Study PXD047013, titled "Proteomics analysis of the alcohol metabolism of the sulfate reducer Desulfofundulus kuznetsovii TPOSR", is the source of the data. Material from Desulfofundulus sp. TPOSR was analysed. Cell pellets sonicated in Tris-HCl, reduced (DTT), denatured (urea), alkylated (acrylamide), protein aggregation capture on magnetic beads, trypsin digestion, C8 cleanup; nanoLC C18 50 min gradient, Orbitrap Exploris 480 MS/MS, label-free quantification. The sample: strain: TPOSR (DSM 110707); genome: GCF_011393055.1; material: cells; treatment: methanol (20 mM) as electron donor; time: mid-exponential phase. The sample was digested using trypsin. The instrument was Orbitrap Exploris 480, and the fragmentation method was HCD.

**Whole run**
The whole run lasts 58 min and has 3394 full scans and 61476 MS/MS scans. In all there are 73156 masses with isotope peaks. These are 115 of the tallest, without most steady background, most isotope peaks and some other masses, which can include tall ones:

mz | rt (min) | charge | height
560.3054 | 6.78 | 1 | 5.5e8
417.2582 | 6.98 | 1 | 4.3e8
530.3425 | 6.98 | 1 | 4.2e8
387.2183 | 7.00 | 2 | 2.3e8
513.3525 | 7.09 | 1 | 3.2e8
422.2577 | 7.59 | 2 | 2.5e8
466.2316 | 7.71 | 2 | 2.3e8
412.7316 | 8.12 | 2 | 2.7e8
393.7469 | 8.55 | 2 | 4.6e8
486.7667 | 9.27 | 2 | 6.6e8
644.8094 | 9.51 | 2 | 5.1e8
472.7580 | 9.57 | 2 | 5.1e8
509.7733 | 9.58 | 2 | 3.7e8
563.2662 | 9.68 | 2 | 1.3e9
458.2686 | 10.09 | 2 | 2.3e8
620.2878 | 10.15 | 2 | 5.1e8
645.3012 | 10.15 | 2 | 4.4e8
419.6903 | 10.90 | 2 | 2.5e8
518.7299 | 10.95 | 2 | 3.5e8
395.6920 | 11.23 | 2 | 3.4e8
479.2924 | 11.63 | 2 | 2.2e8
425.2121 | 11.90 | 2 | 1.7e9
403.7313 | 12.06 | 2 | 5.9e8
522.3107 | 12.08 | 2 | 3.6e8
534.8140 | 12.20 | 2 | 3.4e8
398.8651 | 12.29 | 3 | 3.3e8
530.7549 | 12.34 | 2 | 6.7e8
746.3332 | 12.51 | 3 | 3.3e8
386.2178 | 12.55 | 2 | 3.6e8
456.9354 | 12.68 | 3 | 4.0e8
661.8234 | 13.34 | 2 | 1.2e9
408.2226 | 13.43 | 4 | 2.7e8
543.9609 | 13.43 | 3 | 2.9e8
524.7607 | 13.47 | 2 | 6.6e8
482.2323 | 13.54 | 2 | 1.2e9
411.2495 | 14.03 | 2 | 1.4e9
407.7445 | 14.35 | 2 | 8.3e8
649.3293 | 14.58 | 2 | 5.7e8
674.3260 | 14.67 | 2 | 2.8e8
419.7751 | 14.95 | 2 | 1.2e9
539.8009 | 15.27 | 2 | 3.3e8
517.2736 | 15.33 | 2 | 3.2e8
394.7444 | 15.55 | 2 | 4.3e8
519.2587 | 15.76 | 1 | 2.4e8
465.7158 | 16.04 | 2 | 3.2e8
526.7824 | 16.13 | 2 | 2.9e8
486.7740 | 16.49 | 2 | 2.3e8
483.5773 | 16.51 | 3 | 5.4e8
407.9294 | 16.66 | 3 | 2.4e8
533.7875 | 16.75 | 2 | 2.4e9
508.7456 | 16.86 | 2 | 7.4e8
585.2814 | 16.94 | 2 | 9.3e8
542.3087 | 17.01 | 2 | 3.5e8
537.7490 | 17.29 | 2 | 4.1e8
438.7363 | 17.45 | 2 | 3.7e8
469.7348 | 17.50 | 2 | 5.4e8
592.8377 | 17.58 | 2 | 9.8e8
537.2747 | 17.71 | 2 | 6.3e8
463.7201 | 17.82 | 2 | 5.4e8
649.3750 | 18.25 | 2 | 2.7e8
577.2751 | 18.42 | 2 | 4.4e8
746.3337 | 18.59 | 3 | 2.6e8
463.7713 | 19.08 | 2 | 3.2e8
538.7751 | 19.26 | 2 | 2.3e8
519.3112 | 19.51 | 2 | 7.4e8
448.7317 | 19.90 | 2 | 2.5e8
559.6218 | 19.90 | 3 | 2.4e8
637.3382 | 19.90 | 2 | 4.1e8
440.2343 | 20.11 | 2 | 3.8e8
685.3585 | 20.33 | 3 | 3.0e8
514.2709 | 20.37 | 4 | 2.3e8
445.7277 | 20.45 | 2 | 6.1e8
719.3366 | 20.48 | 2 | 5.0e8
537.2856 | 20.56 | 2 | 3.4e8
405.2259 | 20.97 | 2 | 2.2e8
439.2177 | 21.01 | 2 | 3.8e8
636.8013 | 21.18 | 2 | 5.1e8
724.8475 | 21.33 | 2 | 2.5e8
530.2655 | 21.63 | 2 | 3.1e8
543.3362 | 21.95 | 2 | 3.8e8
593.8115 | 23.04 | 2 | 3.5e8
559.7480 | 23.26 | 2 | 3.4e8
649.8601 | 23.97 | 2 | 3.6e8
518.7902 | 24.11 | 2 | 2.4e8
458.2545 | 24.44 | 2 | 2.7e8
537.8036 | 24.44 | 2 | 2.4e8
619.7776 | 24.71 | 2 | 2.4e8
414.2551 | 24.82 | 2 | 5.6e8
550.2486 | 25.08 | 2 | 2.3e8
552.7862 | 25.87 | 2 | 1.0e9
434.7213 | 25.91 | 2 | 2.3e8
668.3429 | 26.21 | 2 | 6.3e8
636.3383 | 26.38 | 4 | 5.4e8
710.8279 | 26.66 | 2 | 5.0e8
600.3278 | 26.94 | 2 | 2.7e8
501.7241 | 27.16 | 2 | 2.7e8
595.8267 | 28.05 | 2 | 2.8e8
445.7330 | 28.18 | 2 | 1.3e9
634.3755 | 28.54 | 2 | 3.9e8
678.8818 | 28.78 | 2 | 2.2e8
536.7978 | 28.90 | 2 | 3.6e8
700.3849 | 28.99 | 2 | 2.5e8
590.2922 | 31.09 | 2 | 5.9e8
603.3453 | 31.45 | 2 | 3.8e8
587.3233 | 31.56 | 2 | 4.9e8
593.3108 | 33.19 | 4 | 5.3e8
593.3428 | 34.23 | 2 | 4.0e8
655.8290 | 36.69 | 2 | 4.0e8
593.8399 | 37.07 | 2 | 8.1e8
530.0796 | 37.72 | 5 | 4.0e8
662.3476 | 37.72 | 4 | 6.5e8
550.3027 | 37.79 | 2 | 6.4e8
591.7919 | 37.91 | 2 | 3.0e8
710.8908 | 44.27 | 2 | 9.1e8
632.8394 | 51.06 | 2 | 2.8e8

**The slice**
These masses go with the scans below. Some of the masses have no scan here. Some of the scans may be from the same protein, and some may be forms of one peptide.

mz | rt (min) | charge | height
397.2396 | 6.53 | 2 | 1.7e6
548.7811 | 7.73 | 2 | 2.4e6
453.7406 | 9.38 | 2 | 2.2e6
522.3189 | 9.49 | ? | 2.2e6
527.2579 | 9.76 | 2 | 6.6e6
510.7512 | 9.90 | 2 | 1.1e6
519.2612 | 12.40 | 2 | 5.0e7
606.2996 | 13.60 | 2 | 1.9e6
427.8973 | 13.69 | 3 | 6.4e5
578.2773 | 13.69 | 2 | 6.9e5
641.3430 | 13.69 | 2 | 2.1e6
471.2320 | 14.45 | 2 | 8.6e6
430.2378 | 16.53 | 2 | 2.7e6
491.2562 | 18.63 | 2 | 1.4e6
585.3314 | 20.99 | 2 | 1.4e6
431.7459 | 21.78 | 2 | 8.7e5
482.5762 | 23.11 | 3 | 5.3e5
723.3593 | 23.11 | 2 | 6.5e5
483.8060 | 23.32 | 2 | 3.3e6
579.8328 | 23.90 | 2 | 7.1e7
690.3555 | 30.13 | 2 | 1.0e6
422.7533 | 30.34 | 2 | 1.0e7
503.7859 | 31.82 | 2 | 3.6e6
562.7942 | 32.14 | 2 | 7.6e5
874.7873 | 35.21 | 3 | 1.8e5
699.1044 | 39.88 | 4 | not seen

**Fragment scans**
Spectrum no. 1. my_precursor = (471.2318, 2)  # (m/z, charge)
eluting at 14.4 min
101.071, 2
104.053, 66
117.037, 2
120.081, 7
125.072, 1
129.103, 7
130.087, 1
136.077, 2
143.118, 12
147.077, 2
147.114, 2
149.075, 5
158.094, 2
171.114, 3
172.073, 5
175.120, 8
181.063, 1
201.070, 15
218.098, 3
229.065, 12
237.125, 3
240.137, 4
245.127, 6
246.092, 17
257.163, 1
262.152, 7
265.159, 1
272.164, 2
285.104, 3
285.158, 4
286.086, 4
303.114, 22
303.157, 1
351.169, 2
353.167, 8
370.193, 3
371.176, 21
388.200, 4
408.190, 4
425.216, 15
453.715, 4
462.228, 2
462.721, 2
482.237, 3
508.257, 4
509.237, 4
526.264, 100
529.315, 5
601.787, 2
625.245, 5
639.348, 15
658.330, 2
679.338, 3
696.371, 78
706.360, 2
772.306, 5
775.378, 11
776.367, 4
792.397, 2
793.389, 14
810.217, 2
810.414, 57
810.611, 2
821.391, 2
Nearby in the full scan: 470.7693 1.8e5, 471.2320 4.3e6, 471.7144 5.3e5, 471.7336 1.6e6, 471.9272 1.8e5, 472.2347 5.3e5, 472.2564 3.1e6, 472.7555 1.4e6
Match: MNGITYSR (almost certain)
From: Large ribosomal subunit protein bL20 (rplT, A0A1M6F744, Desulfofundulus thermosubterraneus)
Marked peaks:
175.120	y1
262.152	y2
425.216	y3
526.264	y4
639.348	y5
696.371	y6
810.414	y7
246.092	b2
303.114	b3
158.094	y1-17
245.127	y2-17
408.190	y3-17
508.257	y4-18
509.237	y4-17
679.338	y6-17
792.397	y7-18
793.389	y7-17
229.065	b2-17
285.104	b3-18
286.086	b3-17
218.098	a2
462.228	prec-18^2
462.721	prec-17^2
143.118	int GI-28
171.114	int GI
172.073	int NG
272.164	int GIT
285.158	int NGI
104.053	imm. M
136.077	imm. Y

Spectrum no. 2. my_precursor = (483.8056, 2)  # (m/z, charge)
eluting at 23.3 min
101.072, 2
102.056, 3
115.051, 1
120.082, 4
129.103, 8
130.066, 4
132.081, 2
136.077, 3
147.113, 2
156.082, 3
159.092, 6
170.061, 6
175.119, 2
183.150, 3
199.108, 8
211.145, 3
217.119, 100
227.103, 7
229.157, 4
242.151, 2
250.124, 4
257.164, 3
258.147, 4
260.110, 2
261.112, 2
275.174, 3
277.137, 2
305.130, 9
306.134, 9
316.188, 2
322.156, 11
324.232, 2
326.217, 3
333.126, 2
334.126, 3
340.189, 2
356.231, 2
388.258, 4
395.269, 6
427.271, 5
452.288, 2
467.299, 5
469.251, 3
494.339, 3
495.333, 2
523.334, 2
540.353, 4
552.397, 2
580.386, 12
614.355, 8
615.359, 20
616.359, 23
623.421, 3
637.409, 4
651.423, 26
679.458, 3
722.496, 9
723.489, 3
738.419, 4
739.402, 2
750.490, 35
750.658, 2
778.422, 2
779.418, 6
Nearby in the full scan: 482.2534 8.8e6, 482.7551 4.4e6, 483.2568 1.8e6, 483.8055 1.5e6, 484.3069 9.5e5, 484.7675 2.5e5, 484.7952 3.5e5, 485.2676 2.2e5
Match: KGAPIIAVPT (almost certain)
From: Iron-containing alcohol dehydrogenase (GFC01_10190, A0A6N7IR89, Desulfofundulus thermobenzoicus)
Marked peaks:
217.119	y2
316.188	y3
257.164	b3
467.299	b5
580.386	b6
651.423	b7
326.217	b7^2
750.490	b8
102.056	y1-18
199.108	y2-18
722.496	a8
183.150	int PI-28
211.145	int PI
324.232	int PII
395.269	int APII
494.339	int PIIAV

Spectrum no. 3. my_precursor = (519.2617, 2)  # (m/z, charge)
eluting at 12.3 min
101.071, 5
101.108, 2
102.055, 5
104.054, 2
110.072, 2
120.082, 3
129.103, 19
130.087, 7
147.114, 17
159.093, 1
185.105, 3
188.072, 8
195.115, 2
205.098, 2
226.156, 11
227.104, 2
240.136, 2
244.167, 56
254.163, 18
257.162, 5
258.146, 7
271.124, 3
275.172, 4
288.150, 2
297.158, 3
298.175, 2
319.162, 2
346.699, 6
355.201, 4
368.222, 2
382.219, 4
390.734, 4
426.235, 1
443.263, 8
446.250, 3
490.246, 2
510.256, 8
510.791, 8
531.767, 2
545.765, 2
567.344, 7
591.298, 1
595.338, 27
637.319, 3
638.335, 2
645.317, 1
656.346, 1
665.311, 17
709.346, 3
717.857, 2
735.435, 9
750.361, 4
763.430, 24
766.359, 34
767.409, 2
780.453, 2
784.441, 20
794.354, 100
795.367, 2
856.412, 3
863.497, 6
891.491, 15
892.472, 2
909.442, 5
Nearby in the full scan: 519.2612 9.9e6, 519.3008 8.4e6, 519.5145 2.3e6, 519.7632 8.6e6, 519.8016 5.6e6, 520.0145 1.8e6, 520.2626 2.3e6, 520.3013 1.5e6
Match: MRTEFEPK (highly likely)
From: Methyl-viologen-reducing hydrogenase, delta subunit (SAMN02745219_00972, A0A1M6DMM7, Desulfofundulus thermosubterraneus)
Marked peaks:
147.114	y1
244.167	y2
288.150	b2
665.311	b5
794.354	b6
129.103	y1-18
130.087	y1-17
226.156	y2-18
355.201	y3-18
271.124	b2-17
637.319	a5
766.359	a6
510.256	prec-18^2
227.104	int EP
101.108	imm. K
102.055	imm. E
104.054	imm. M
120.082	imm. F

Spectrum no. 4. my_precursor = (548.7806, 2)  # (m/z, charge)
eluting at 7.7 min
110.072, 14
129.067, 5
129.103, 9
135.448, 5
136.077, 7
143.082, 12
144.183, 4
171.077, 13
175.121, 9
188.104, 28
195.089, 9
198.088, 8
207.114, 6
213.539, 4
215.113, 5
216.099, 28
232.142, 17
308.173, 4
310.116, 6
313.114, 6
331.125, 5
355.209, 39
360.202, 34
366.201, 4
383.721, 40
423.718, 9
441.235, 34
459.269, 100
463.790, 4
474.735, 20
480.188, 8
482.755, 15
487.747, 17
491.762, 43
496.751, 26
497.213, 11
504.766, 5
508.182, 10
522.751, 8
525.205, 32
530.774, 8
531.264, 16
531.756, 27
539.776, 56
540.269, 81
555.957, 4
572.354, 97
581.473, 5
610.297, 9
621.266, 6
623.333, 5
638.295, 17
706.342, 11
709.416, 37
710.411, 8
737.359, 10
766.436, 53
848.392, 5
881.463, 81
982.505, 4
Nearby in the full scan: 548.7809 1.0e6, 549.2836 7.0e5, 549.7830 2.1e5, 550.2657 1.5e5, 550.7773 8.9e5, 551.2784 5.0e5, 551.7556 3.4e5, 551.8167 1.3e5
Match: NTDGHIVQGR (almost certain)
From: DUF4007 domain-containing protein (SAMN02745219_01081, A0A1M6E0V2, Desulfofundulus thermosubterraneus)
Marked peaks:
175.121	y1
232.142	y2
360.202	y3
459.269	y4
572.354	y5
709.416	y6
355.209	y6^2
766.436	y7
383.721	y7^2
881.463	y8
441.235	y8^2
982.505	y9
491.762	y9^2
216.099	b2
331.125	b3
525.205	b5
638.295	b6
737.359	b7
215.113	y2-17
482.755	y9-18^2
198.088	b2-18
313.114	b3-18
508.182	b5-17
621.266	b6-17
848.392	b8-17
188.104	a2
497.213	a5
610.297	a6
539.776	prec-18^2
540.269	prec-17^2
195.089	int GH
308.173	int GHI
310.116	int DGH
110.072	imm. H

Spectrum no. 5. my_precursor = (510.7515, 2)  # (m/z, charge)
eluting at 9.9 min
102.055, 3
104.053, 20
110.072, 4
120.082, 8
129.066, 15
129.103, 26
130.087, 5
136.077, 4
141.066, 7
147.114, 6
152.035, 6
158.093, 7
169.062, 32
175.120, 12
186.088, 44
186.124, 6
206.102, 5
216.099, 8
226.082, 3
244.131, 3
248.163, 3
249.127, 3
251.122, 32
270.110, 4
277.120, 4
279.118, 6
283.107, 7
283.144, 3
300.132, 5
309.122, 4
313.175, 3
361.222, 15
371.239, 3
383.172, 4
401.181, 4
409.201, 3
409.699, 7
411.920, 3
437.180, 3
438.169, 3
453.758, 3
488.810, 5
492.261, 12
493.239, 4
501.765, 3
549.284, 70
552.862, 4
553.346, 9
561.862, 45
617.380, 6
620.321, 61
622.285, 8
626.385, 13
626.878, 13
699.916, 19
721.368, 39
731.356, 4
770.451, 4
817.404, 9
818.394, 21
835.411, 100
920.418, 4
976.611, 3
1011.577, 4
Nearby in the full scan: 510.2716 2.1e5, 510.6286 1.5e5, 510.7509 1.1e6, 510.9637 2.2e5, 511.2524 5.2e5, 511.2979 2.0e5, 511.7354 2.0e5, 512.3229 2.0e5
Match: GQNTAGMSVR (almost certain)
From: Iron-containing alcohol dehydrogenase (GFC01_10190, A0A6N7IR89, Desulfofundulus thermobenzoicus)
Marked peaks:
175.120	y1
361.222	y3
492.261	y4
549.284	y5
620.321	y6
721.368	y7
835.411	y8
186.088	b2
300.132	b3
401.181	b4
817.404	y8-18
818.394	y8-17
409.201	y8-18^2
409.699	y8-17^2
169.062	b2-17
283.107	b3-17
383.172	b4-18
158.093	a2
129.066	int AG
216.099	int NT
104.053	imm. M

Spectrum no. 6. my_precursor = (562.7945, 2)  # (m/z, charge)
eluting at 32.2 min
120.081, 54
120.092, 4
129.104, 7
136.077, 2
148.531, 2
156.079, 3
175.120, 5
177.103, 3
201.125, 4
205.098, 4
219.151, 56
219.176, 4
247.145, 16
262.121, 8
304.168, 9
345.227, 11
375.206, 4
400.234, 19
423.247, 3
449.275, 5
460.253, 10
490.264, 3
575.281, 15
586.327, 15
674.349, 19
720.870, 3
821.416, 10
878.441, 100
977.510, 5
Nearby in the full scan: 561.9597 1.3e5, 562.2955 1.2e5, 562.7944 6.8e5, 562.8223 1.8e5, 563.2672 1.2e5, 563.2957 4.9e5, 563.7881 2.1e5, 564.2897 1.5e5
Match: FVGFVDDLGR (almost certain)
From: 1,4-alpha-glucan branching enzyme (SAMN02745219_00624, A0A1M6CBA7, Desulfofundulus thermosubterraneus)
Marked peaks:
175.120	y1
345.227	y3
460.253	y4
575.281	y5
674.349	y6
821.416	y7
878.441	y8
977.510	y9
247.145	b2
304.168	b3
219.151	a2
177.103	int GF-28
205.098	int GF
120.081	imm. F

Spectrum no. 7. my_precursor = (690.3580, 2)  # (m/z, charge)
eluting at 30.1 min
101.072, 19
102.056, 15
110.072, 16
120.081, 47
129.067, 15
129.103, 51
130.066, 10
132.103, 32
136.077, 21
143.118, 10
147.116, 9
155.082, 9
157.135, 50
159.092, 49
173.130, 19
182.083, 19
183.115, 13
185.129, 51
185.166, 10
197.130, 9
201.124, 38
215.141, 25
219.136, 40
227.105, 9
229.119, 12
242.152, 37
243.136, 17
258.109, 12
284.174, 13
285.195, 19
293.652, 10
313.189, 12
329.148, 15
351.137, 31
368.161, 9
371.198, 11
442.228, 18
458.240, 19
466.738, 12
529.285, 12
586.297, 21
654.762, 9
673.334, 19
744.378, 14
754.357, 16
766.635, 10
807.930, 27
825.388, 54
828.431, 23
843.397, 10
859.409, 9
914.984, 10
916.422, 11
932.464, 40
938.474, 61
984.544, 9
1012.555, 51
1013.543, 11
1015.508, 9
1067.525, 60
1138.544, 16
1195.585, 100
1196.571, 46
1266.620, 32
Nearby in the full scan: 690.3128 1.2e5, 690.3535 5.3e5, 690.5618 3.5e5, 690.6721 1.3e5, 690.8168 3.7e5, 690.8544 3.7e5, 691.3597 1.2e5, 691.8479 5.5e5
Match: LAGAEIARTEWY (almost certain)
From: Small ribosomal subunit protein uS3 (rpsC, A0A1M6G884, Desulfofundulus thermosubterraneus)
Marked peaks:
182.083	y1
368.161	y2
754.357	y5
825.388	y6
938.474	y7
1067.525	y8
1138.544	y9
1195.585	y10
1266.620	y11
185.129	b2
242.152	b3
313.189	b4
442.228	b5
1012.555	b10
157.135	a2
285.195	a4
101.072	int AG-28
129.067	int AG
215.141	int EI-28
243.136	int EI
258.109	int GAE
329.148	int AGAE
458.240	int ARTE
102.056	imm. E
136.077	imm. Y
159.092	imm. W

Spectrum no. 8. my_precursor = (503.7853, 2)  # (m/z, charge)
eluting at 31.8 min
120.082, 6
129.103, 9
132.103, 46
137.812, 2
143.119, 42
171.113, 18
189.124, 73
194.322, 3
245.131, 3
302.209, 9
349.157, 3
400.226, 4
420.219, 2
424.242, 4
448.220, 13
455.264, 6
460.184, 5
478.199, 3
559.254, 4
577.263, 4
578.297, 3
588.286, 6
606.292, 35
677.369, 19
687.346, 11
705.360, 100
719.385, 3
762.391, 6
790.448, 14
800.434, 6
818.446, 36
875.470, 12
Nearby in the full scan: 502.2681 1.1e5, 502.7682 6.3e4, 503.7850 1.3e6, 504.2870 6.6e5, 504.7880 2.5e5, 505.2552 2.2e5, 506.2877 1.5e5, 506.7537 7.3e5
Match: KEGGSFVIGL (highly likely)
From: Iron-containing alcohol dehydrogenase (GFC01_10190, A0A6N7IR89, Desulfofundulus thermobenzoicus)
Marked peaks:
132.103	y1
189.124	y2
302.209	y3
606.292	b6
705.360	b7
818.446	b8
875.470	b9
171.113	y2-18
588.286	b6-18
687.346	b7-18
800.434	b8-18
578.297	a6
677.369	a7
790.448	a8
120.082	imm. F

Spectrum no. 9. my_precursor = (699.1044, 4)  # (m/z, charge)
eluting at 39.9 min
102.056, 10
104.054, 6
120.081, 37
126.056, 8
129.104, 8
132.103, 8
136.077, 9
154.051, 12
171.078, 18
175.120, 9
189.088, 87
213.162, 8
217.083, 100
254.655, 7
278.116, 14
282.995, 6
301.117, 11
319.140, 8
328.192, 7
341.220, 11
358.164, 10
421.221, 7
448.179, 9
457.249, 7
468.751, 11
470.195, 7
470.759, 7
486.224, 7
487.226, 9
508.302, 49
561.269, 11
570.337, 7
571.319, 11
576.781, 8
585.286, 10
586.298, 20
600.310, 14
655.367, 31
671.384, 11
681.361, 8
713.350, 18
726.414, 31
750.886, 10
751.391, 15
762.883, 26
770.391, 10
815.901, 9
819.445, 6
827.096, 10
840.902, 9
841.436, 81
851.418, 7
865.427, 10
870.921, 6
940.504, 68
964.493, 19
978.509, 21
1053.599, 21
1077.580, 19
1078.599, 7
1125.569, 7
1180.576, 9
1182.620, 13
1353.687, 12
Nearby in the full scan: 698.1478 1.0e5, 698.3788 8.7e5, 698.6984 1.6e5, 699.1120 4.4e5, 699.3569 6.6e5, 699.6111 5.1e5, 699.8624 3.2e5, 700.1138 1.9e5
Match: SEVGDTGHINGIIFGNELVDAFPVHR (highly likely)
From: SAM-dependent methyltransferase, MidA family (SAMN02745219_02514, A0A1M6J5F2, Desulfofundulus thermosubterraneus)
Marked peaks:
175.120	y1
508.302	y4
254.655	y4^2
655.367	y5
328.192	y5^2
726.414	y6
841.436	y7
421.221	y7^2
940.504	y8
470.759	y8^2
1053.599	y9
1182.620	y10
1353.687	y12
750.886	y13^2
217.083	b2
1180.576	b12
870.921	b17^2
470.195	b5-18
189.088	a2
213.162	int LV
301.117	int GNE
319.140	int FGN
102.056	imm. E
120.081	imm. F
751.391	y13^2 13C

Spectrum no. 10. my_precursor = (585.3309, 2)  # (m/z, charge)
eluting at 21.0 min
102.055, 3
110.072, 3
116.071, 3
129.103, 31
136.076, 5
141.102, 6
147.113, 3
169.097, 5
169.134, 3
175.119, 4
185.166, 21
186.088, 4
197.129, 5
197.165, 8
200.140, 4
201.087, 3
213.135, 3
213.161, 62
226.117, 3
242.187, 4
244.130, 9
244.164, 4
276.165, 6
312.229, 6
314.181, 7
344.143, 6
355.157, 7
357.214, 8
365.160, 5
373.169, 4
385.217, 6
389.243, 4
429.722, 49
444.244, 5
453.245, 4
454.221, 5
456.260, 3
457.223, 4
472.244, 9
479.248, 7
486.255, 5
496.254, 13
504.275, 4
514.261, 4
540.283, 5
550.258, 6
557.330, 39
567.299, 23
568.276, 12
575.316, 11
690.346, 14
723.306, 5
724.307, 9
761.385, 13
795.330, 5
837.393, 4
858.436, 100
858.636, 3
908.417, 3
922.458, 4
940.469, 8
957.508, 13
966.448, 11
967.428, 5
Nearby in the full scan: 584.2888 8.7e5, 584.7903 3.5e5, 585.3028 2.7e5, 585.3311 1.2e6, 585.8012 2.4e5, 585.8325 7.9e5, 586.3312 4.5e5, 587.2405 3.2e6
Match: VLVPADAVETR (almost certain)
From: Transketolase (SAMN02745219_00566, A0A1M6C240, Desulfofundulus thermosubterraneus)
Marked peaks:
175.119	y1
276.165	y2
504.275	y4
575.316	y5
690.346	y6
761.385	y7
858.436	y8
429.722	y8^2
957.508	y9
479.248	y9^2
213.161	b2
312.229	b3
940.469	y9-17
185.166	a2
141.102	int PA-28
169.097	int PA
169.134	int VP-28
197.129	int VP
102.055	imm. E

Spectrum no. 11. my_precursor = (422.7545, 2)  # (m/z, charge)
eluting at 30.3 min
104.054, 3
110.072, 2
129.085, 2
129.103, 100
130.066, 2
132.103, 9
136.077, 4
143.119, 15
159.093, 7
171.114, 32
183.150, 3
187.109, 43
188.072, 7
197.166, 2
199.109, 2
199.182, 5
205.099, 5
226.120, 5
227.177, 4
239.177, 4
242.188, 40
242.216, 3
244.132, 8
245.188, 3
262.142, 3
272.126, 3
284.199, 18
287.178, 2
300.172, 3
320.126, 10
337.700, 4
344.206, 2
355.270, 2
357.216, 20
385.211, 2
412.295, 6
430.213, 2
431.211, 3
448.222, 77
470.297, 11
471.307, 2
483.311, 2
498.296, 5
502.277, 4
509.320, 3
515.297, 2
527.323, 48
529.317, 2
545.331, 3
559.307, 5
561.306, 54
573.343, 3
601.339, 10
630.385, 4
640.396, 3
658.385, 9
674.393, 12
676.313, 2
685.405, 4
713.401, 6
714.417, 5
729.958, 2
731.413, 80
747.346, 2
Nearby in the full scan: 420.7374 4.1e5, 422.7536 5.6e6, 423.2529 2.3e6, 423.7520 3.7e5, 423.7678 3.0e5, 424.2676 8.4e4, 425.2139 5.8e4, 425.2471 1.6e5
Match: IGIIKDW (almost certain)
From: Small ribosomal subunit protein uS3 (rpsC, A0A1M6G884, Desulfofundulus thermosubterraneus)
Marked peaks:
205.099	y1
320.126	y2
448.222	y3
561.306	y4
674.393	y5
337.700	y5^2
731.413	y6
171.114	b2
284.199	b3
430.213	y3-18
713.401	y6-18
143.119	a2
199.182	int II-28
227.177	int II
242.188	int IK
244.132	int KD
355.270	int IIK
357.216	int IKD
412.295	int GIIK
470.297	int IIKD
159.093	imm. W

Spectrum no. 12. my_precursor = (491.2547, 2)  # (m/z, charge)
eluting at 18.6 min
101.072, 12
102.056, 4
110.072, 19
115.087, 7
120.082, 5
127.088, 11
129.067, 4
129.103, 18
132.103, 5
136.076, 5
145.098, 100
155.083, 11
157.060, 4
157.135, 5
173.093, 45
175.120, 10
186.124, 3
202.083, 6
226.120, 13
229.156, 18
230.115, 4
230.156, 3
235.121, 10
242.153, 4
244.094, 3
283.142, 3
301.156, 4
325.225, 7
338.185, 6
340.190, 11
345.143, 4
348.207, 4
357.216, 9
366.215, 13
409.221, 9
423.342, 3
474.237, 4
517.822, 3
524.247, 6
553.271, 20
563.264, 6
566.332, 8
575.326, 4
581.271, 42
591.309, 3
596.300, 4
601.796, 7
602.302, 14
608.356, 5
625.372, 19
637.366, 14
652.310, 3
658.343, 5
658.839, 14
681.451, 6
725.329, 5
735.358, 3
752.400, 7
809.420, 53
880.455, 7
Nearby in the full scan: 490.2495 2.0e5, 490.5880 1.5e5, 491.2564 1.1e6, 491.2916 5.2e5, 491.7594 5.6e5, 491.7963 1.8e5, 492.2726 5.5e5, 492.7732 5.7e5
Match: TAGDASLHPL (almost certain)
From: 1,4-alpha-glucan branching enzyme (SAMN02745219_00624, A0A1M6CBA7, Desulfofundulus thermosubterraneus)
Marked peaks:
132.103	y1
229.156	y2
366.215	y3
566.332	y5
637.366	y6
752.400	y7
809.420	y8
880.455	y9
173.093	b2
230.115	b3
345.143	b4
348.207	y3-18
155.083	b2-18
145.098	a2
101.072	int AG-28
129.067	int AG
235.121	int HP
244.094	int AGD
338.185	int SLH
409.221	int ASLH
110.072	imm. H

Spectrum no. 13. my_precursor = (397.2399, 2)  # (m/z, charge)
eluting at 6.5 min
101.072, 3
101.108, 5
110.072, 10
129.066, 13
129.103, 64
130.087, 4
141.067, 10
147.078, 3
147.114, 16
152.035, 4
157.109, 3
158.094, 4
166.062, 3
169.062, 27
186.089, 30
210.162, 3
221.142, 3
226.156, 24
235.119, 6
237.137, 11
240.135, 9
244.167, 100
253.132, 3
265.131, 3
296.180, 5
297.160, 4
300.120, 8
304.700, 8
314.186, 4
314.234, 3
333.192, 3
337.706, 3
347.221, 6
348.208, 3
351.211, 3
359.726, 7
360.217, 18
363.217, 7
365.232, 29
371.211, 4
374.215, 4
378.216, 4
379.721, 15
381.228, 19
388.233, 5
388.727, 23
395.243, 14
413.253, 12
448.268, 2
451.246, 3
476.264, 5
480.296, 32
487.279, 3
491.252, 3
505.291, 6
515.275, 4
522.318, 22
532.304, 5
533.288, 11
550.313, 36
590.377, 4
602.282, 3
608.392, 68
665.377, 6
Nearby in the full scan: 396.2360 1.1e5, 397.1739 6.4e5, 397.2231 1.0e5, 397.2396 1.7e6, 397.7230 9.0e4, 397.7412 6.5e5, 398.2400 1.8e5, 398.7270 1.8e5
Match: GQKVHPK (almost certain)
From: Small ribosomal subunit protein uS3 (rpsC, A0A1M6G884, Desulfofundulus thermosubterraneus)
Marked peaks:
147.114	y1
244.167	y2
381.228	y3
480.296	y4
608.392	y5
304.700	y5^2
186.089	b2
314.186	b3
413.253	b4
550.313	b5
129.103	y1-18
130.087	y1-17
226.156	y2-18
363.217	y3-18
360.217	y6-17^2
169.062	b2-17
297.160	b3-17
395.243	b4-18
532.304	b5-18
533.288	b5-17
158.094	a2
522.318	a5
388.233	prec-18^2
388.727	prec-17^2
235.119	int HP
237.137	int VH
365.232	int KVH
101.072	imm. Q
101.108	imm. K
110.072	imm. H

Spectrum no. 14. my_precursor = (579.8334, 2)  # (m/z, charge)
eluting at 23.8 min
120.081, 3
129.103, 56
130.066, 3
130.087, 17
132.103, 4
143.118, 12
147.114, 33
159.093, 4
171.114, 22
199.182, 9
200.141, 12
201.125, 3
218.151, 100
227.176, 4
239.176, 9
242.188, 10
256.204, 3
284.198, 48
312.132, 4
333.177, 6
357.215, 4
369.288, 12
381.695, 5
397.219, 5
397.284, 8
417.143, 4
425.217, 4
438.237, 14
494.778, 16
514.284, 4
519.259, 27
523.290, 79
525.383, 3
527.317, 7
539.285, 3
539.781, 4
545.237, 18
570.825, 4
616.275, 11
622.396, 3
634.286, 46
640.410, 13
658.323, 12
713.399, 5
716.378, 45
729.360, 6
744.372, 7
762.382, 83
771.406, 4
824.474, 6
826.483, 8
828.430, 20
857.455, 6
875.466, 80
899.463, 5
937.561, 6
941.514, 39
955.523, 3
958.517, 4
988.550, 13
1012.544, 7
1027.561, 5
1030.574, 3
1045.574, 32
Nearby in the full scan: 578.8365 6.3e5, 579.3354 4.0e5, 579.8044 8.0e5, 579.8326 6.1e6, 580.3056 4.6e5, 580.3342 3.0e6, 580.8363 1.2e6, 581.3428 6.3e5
Against scan 11, the neutral mass is about 314.16 Da heavier. Shared peaks include scan 11's b2 and b3. Moved by the same mass: scan 11's y1 to 519.259 (y4 here), y2 to 634.286 (y5 here), y3 to 762.382 (y6 here), y4 to 875.466 (y7 here), y5 to 988.550 (y8 here).
Match: IGIIKDWDAK (almost certain)
From: Small ribosomal subunit protein uS3 (rpsC, A0A1M6G884, Desulfofundulus thermosubterraneus)
Marked peaks:
147.114	y1
218.151	y2
333.177	y3
519.259	y4
634.286	y5
762.382	y6
381.695	y6^2
875.466	y7
438.237	y7^2
988.550	y8
494.778	y8^2
1045.574	y9
523.290	y9^2
171.114	b2
284.198	b3
397.284	b4
525.383	b5
640.410	b6
826.483	b7
941.514	b8
1012.544	b9
129.103	y1-18
130.087	y1-17
200.141	y2-18
201.125	y2-17
616.275	y5-18
744.372	y6-18
857.455	y7-18
1027.561	y9-18
514.284	y9-18^2
622.396	b6-18
143.118	a2
256.204	a3
369.288	a4
570.825	prec-18^2
199.182	int II-28
227.176	int II
242.188	int IK
357.215	int IKD
417.143	int DWD
545.237	int KDWD
159.093	imm. W

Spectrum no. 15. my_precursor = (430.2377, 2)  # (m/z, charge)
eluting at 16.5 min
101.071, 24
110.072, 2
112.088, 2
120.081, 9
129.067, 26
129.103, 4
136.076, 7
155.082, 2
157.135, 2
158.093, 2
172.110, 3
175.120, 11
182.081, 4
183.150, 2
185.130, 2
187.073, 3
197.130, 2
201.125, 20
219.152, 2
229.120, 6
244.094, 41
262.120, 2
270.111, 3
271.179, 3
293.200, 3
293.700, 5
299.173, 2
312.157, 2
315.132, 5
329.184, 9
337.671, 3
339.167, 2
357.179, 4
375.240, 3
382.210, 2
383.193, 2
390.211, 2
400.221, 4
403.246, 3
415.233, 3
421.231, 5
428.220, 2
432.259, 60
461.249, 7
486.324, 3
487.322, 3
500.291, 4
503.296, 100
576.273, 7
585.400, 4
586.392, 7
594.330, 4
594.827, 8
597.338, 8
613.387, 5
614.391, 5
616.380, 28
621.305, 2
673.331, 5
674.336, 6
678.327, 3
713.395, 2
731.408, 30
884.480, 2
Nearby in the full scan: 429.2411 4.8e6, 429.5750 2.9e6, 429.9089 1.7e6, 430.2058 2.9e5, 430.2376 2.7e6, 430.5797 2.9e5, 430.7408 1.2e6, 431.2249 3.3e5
Match: GADLAGSLR (almost certain)
From: Methyl-viologen-reducing hydrogenase, delta subunit (SAMN02745219_00972, A0A1M6DMM7, Desulfofundulus thermosubterraneus)
Marked peaks:
175.120	y1
375.240	y3
432.259	y4
503.296	y5
616.380	y6
731.408	y7
129.067	b2
244.094	b3
357.179	b4
428.220	b5
158.093	y1-17
271.179	y2-17
415.233	y4-17
713.395	y7-18
339.167	b4-18
101.071	a2
329.184	a4
400.221	a5
421.231	prec-18^2
157.135	int LA-28
185.130	int LA
187.073	int AD
201.125	int SL
229.120	int DL
112.088	imm. R-17

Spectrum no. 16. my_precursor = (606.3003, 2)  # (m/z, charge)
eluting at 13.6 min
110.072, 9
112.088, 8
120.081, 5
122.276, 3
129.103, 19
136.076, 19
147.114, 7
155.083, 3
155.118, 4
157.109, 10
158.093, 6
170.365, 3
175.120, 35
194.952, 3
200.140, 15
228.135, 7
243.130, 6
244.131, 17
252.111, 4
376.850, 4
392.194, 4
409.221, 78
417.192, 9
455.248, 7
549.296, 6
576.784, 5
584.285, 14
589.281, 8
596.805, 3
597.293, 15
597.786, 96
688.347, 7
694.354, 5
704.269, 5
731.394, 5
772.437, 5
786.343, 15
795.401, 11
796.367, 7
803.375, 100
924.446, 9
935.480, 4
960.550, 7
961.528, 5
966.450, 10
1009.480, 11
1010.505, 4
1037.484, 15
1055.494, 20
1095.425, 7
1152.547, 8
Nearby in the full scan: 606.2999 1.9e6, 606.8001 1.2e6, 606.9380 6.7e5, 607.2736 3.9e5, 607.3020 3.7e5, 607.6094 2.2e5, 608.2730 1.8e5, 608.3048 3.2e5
Match: RMETAVDYAR (almost certain)
From: 1,4-alpha-glucan branching enzyme (SAMN02745219_00624, A0A1M6CBA7, Desulfofundulus thermosubterraneus)
Marked peaks:
175.120	y1
409.221	y3
694.354	y6
795.401	y7
924.446	y8
1055.494	y9
417.192	b3
589.281	b5
688.347	b6
803.375	b7
966.450	b8
1037.484	b9
157.109	y1-18
158.093	y1-17
392.194	y3-17
786.343	b7-17
1009.480	a9
597.293	prec-18^2
597.786	prec-17^2
112.088	imm. R-17
136.076	imm. Y

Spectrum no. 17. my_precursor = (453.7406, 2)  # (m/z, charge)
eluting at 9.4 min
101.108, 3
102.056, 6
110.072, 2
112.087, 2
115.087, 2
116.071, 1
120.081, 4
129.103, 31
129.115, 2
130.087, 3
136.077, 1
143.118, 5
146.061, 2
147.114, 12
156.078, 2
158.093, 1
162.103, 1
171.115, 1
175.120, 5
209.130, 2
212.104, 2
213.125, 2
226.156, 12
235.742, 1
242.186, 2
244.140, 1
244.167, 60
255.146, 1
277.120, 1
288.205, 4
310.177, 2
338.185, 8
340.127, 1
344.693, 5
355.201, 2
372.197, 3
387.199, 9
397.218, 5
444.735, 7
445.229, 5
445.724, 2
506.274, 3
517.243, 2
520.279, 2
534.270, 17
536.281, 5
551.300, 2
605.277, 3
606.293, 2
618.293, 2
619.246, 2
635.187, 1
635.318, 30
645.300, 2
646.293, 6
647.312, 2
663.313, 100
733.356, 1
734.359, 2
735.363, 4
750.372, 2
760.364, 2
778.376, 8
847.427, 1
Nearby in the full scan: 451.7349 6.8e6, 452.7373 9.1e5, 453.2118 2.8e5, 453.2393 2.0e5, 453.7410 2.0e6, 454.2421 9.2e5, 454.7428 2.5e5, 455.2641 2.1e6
Relative to scan 3, this peptide measures about 131.04 Da lighter. Shared peaks include scan 3's y1 and y2. Shifted by that mass: scan 3's b5 to 534.270 (b4 here), b6 to 663.313 (b5 here).
Match: RTEFEPK (almost certain)
From: Methyl-viologen-reducing hydrogenase, delta subunit (SAMN02745219_00972, A0A1M6DMM7, Desulfofundulus thermosubterraneus)
Marked peaks:
147.114	y1
244.167	y2
520.279	y4
750.372	y6
387.199	b3
534.270	b4
663.313	b5
760.364	b6
129.103	y1-18
130.087	y1-17
226.156	y2-18
355.201	y3-18
517.243	b4-17
645.300	b5-18
646.293	b5-17
129.115	a1
506.274	a4
635.318	a5
444.735	prec-18^2
445.229	prec-17^2
277.120	int EF
101.108	imm. K
102.056	imm. E
112.087	imm. R-17
120.081	imm. F

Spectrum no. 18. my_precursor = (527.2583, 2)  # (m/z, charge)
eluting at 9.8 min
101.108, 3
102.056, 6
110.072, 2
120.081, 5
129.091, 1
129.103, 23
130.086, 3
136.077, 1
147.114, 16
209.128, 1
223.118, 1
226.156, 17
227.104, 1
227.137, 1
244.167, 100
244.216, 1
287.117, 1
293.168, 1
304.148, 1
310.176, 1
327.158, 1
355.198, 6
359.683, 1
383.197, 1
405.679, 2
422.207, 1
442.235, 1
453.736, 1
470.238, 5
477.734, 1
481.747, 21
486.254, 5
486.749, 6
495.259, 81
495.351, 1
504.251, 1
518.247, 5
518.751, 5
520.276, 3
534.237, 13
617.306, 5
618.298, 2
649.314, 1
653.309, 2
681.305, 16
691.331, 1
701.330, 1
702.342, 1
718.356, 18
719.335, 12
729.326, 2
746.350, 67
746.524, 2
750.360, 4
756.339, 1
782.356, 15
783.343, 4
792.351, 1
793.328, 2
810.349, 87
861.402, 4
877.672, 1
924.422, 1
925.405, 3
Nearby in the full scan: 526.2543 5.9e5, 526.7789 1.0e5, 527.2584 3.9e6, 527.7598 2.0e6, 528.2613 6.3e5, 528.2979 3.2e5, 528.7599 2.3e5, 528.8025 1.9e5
Against scan 3, the neutral mass is about 15.99 Da heavier. Recurring here: scan 3's y1 and y2. Moved by the same mass: scan 3's b2 to 304.148, b5 to 681.305, b6 to 810.349.
Match: M[+15.9949]RTEFEPK (almost certain)
From: Methyl-viologen-reducing hydrogenase, delta subunit (SAMN02745219_00972, A0A1M6DMM7, Desulfofundulus thermosubterraneus)
Marked peaks:
147.114	y1
244.167	y2
520.276	y4
453.736	y7^2
304.148	b2
534.237	b4
681.305	b5
810.349	b6
405.679	b6^2
129.103	y1-18
130.086	y1-17
226.156	y2-18
227.137	y2-17
355.198	y3-18
287.117	b2-17
470.238	b4-64
617.306	b5-64
746.350	b6-64
793.328	b6-17
653.309	a5
782.356	a6
495.259	prec-64^2
518.247	prec-18^2
518.751	prec-17^2
227.104	int EP
101.108	imm. K
102.056	imm. E
120.081	imm. F

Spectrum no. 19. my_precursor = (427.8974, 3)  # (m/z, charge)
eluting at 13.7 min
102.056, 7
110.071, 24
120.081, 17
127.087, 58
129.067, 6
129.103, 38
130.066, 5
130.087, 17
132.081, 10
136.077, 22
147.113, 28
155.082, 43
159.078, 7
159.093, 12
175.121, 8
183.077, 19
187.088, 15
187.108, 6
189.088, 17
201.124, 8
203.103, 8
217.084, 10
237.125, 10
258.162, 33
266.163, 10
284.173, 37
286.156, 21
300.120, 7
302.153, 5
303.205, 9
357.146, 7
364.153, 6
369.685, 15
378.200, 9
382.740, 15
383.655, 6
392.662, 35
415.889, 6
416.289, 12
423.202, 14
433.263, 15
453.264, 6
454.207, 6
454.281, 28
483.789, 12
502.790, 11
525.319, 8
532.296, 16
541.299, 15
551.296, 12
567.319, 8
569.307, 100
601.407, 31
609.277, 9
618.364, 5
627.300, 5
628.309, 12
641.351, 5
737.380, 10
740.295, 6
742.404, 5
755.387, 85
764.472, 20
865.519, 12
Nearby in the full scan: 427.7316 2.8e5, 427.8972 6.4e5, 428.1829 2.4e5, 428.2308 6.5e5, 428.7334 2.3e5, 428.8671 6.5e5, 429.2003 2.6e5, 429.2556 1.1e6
Match: EADTTYGKIGVK (almost certain)
From: Small ribosomal subunit protein uS3 (rpsC, A0A1M6G884, Desulfofundulus thermosubterraneus)
Marked peaks:
147.113	y1
303.205	y3
416.289	y4
601.407	y6
764.472	y7
382.740	y7^2
865.519	y8
433.263	y8^2
483.789	y9^2
541.299	y10^2
129.103	y1-18
130.087	y1-17
532.296	y10-18^2
183.077	b2-18
102.056	a1
136.077	imm. Y

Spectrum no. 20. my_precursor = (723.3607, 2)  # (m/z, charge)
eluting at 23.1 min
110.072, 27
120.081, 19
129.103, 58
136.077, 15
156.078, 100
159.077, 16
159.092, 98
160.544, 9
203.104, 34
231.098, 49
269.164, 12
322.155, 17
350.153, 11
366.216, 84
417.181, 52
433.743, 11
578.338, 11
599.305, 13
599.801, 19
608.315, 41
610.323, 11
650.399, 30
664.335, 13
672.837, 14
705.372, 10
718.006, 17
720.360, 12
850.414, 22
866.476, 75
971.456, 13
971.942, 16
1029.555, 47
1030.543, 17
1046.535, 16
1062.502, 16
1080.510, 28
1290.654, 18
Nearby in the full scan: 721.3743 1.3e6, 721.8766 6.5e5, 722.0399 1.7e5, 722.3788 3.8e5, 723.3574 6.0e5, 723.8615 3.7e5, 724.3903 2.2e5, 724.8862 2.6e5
Match: TEWYSEGKVPLH (almost certain)
From: Small ribosomal subunit protein uS3 (rpsC, A0A1M6G884, Desulfofundulus thermosubterraneus)
Marked peaks:
156.078	y1
269.164	y2
366.216	y3
650.399	y6
866.476	y8
433.743	y8^2
1029.555	y9
608.315	y10^2
672.837	y11^2
231.098	b2
417.181	b3
1080.510	b9
1290.654	b11
599.305	y10-18^2
599.801	y10-17^2
664.335	y11-17^2
1062.502	b9-18
203.104	a2
322.155	int WY-28
350.153	int WY
110.072	imm. H
136.077	imm. Y
159.092	imm. W

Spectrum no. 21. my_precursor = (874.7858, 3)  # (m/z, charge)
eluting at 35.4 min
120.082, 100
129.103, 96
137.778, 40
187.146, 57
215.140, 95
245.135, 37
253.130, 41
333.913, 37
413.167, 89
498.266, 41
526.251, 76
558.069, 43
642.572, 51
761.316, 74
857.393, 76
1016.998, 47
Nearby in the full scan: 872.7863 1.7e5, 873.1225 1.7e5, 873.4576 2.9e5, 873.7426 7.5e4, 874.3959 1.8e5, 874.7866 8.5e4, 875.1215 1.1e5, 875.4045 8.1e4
Match: none found

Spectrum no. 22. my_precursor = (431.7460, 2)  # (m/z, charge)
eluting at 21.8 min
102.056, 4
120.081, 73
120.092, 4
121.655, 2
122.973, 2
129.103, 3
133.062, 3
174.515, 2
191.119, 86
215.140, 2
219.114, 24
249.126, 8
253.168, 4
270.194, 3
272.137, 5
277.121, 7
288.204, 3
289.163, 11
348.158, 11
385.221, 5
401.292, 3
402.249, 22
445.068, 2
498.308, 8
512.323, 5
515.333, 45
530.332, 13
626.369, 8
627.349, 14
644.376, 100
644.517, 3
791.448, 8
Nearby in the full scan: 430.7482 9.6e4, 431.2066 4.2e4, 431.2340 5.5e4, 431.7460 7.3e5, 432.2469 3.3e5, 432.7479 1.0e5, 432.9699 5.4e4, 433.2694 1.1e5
Match: AFEIIRN (almost certain)
From: Transketolase (SAMN02745219_00566, A0A1M6C240, Desulfofundulus thermosubterraneus)
Marked peaks:
133.062	y1
289.163	y2
402.249	y3
515.333	y4
644.376	y5
791.448	y6
219.114	b2
348.158	b3
272.137	y2-17
385.221	y3-17
498.308	y4-17
626.369	y5-18
627.349	y5-17
191.119	a2
249.126	int FE-28
270.194	int IR
277.121	int FE
512.323	int EIIR
102.056	imm. E
120.081	imm. F

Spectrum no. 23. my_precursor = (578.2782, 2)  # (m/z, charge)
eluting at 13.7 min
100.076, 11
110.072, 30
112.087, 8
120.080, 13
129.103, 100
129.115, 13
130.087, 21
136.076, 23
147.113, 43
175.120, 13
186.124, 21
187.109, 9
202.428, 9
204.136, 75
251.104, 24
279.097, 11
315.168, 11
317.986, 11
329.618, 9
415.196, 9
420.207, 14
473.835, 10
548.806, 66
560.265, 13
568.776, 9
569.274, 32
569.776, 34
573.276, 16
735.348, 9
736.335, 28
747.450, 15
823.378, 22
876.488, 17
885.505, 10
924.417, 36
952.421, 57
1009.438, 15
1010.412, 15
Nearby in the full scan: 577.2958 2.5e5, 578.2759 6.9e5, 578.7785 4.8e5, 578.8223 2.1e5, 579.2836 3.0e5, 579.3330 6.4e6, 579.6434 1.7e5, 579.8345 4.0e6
Match: RTEWYSEGK (almost certain)
From: Small ribosomal subunit protein uS3 (rpsC, A0A1M6G884, Desulfofundulus thermosubterraneus)
Marked peaks:
147.113	y1
204.136	y2
420.207	y4
573.276	b4
736.335	b5
823.378	b6
952.421	b7
1009.438	b8
129.103	y1-18
130.087	y1-17
186.124	y2-18
187.109	y2-17
315.168	y3-18
129.115	a1
924.417	a7
569.274	prec-18^2
251.104	int YS
112.087	imm. R-17
136.076	imm. Y
569.776	prec-18^2 13C

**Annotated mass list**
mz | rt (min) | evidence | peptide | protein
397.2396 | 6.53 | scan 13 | GQKVHPK | rpsC
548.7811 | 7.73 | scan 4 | NTDGHIVQGR | DUF4007 domain-containing protein (A0A1M6E0V2)
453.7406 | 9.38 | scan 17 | RTEFEPK | Methyl-viologen-reducing hydrogenase, delta subunit (A0A1M6DMM7)
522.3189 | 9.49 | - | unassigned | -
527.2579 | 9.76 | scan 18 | M[+15.9949]RTEFEPK | Methyl-viologen-reducing hydrogenase, delta subunit (A0A1M6DMM7)
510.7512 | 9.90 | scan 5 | GQNTAGMSVR | Iron-containing alcohol dehydrogenase (A0A6N7IR89)
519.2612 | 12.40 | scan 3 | MRTEFEPK | Methyl-viologen-reducing hydrogenase, delta subunit (A0A1M6DMM7)
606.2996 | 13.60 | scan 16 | RMETAVDYAR | 1,4-alpha-glucan branching enzyme (A0A1M6CBA7)
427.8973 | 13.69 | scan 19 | EADTTYGKIGVK | rpsC
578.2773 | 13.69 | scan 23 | RTEWYSEGK | rpsC
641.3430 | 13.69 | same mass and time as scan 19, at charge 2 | EADTTYGKIGVK | rpsC
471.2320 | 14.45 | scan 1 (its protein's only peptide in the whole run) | MNGITYSR | rplT (rests on one peptide)
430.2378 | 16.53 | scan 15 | GADLAGSLR | Methyl-viologen-reducing hydrogenase, delta subunit (A0A1M6DMM7)
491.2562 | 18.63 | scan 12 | TAGDASLHPL | 1,4-alpha-glucan branching enzyme (A0A1M6CBA7)
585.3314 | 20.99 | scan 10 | VLVPADAVETR | Transketolase (A0A1M6C240)
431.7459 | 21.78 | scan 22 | AFEIIRN | Transketolase (A0A1M6C240)
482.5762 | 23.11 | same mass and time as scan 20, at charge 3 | TEWYSEGKVPLH | rpsC
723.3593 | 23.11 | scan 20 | TEWYSEGKVPLH | rpsC
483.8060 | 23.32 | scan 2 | KGAPIIAVPT | Iron-containing alcohol dehydrogenase (A0A6N7IR89)
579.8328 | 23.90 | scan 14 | IGIIKDWDAK | rpsC
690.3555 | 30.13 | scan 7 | LAGAEIARTEWY | rpsC
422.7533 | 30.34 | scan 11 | IGIIKDW | rpsC
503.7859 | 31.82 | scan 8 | KEGGSFVIGL | Iron-containing alcohol dehydrogenase (A0A6N7IR89)
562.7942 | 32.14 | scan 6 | FVGFVDDLGR | 1,4-alpha-glucan branching enzyme (A0A1M6CBA7)
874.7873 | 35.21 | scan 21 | unassigned | -
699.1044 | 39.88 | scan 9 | SEVGDTGHINGIIFGNELVDAFPVHR | SAM-dependent methyltransferase, MidA family (A0A1M6J5F2)

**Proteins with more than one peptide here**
- Scans 2, 5 and 8: 3 peptides of Iron-containing alcohol dehydrogenase (GFC01_10190, A0A6N7IR89, Desulfofundulus thermobenzoicus). These scans cover residues 91-100, 134-143 and 313-322 of its 400 residues.
- Scans 3, 15, 17 and 18: 3 peptides of Methyl-viologen-reducing hydrogenase, delta subunit (SAMN02745219_00972, A0A1M6DMM7, Desulfofundulus thermosubterraneus). These scans cover residues 3-10 and 23-31 of its 69 residues.
- Scans 6, 12 and 16: 3 peptides of 1,4-alpha-glucan branching enzyme (SAMN02745219_00624, A0A1M6CBA7, Desulfofundulus thermosubterraneus). These scans cover residues 97-106, 470-479 and 809-818 of its 938 residues.
- Scans 7, 11, 13, 14, 19, 20 and 23: 7 peptides of Small ribosomal subunit protein uS3 (rpsC, A0A1M6G884, Desulfofundulus thermosubterraneus). These scans cover residues 2-8, 12-21, 157-176 and 188-199 of its 229 residues.
- Scans 10 and 22: 2 peptides of Transketolase (SAMN02745219_00566, A0A1M6C240, Desulfofundulus thermosubterraneus). These scans cover residues 85-91 and 135-145 of its 314 residues.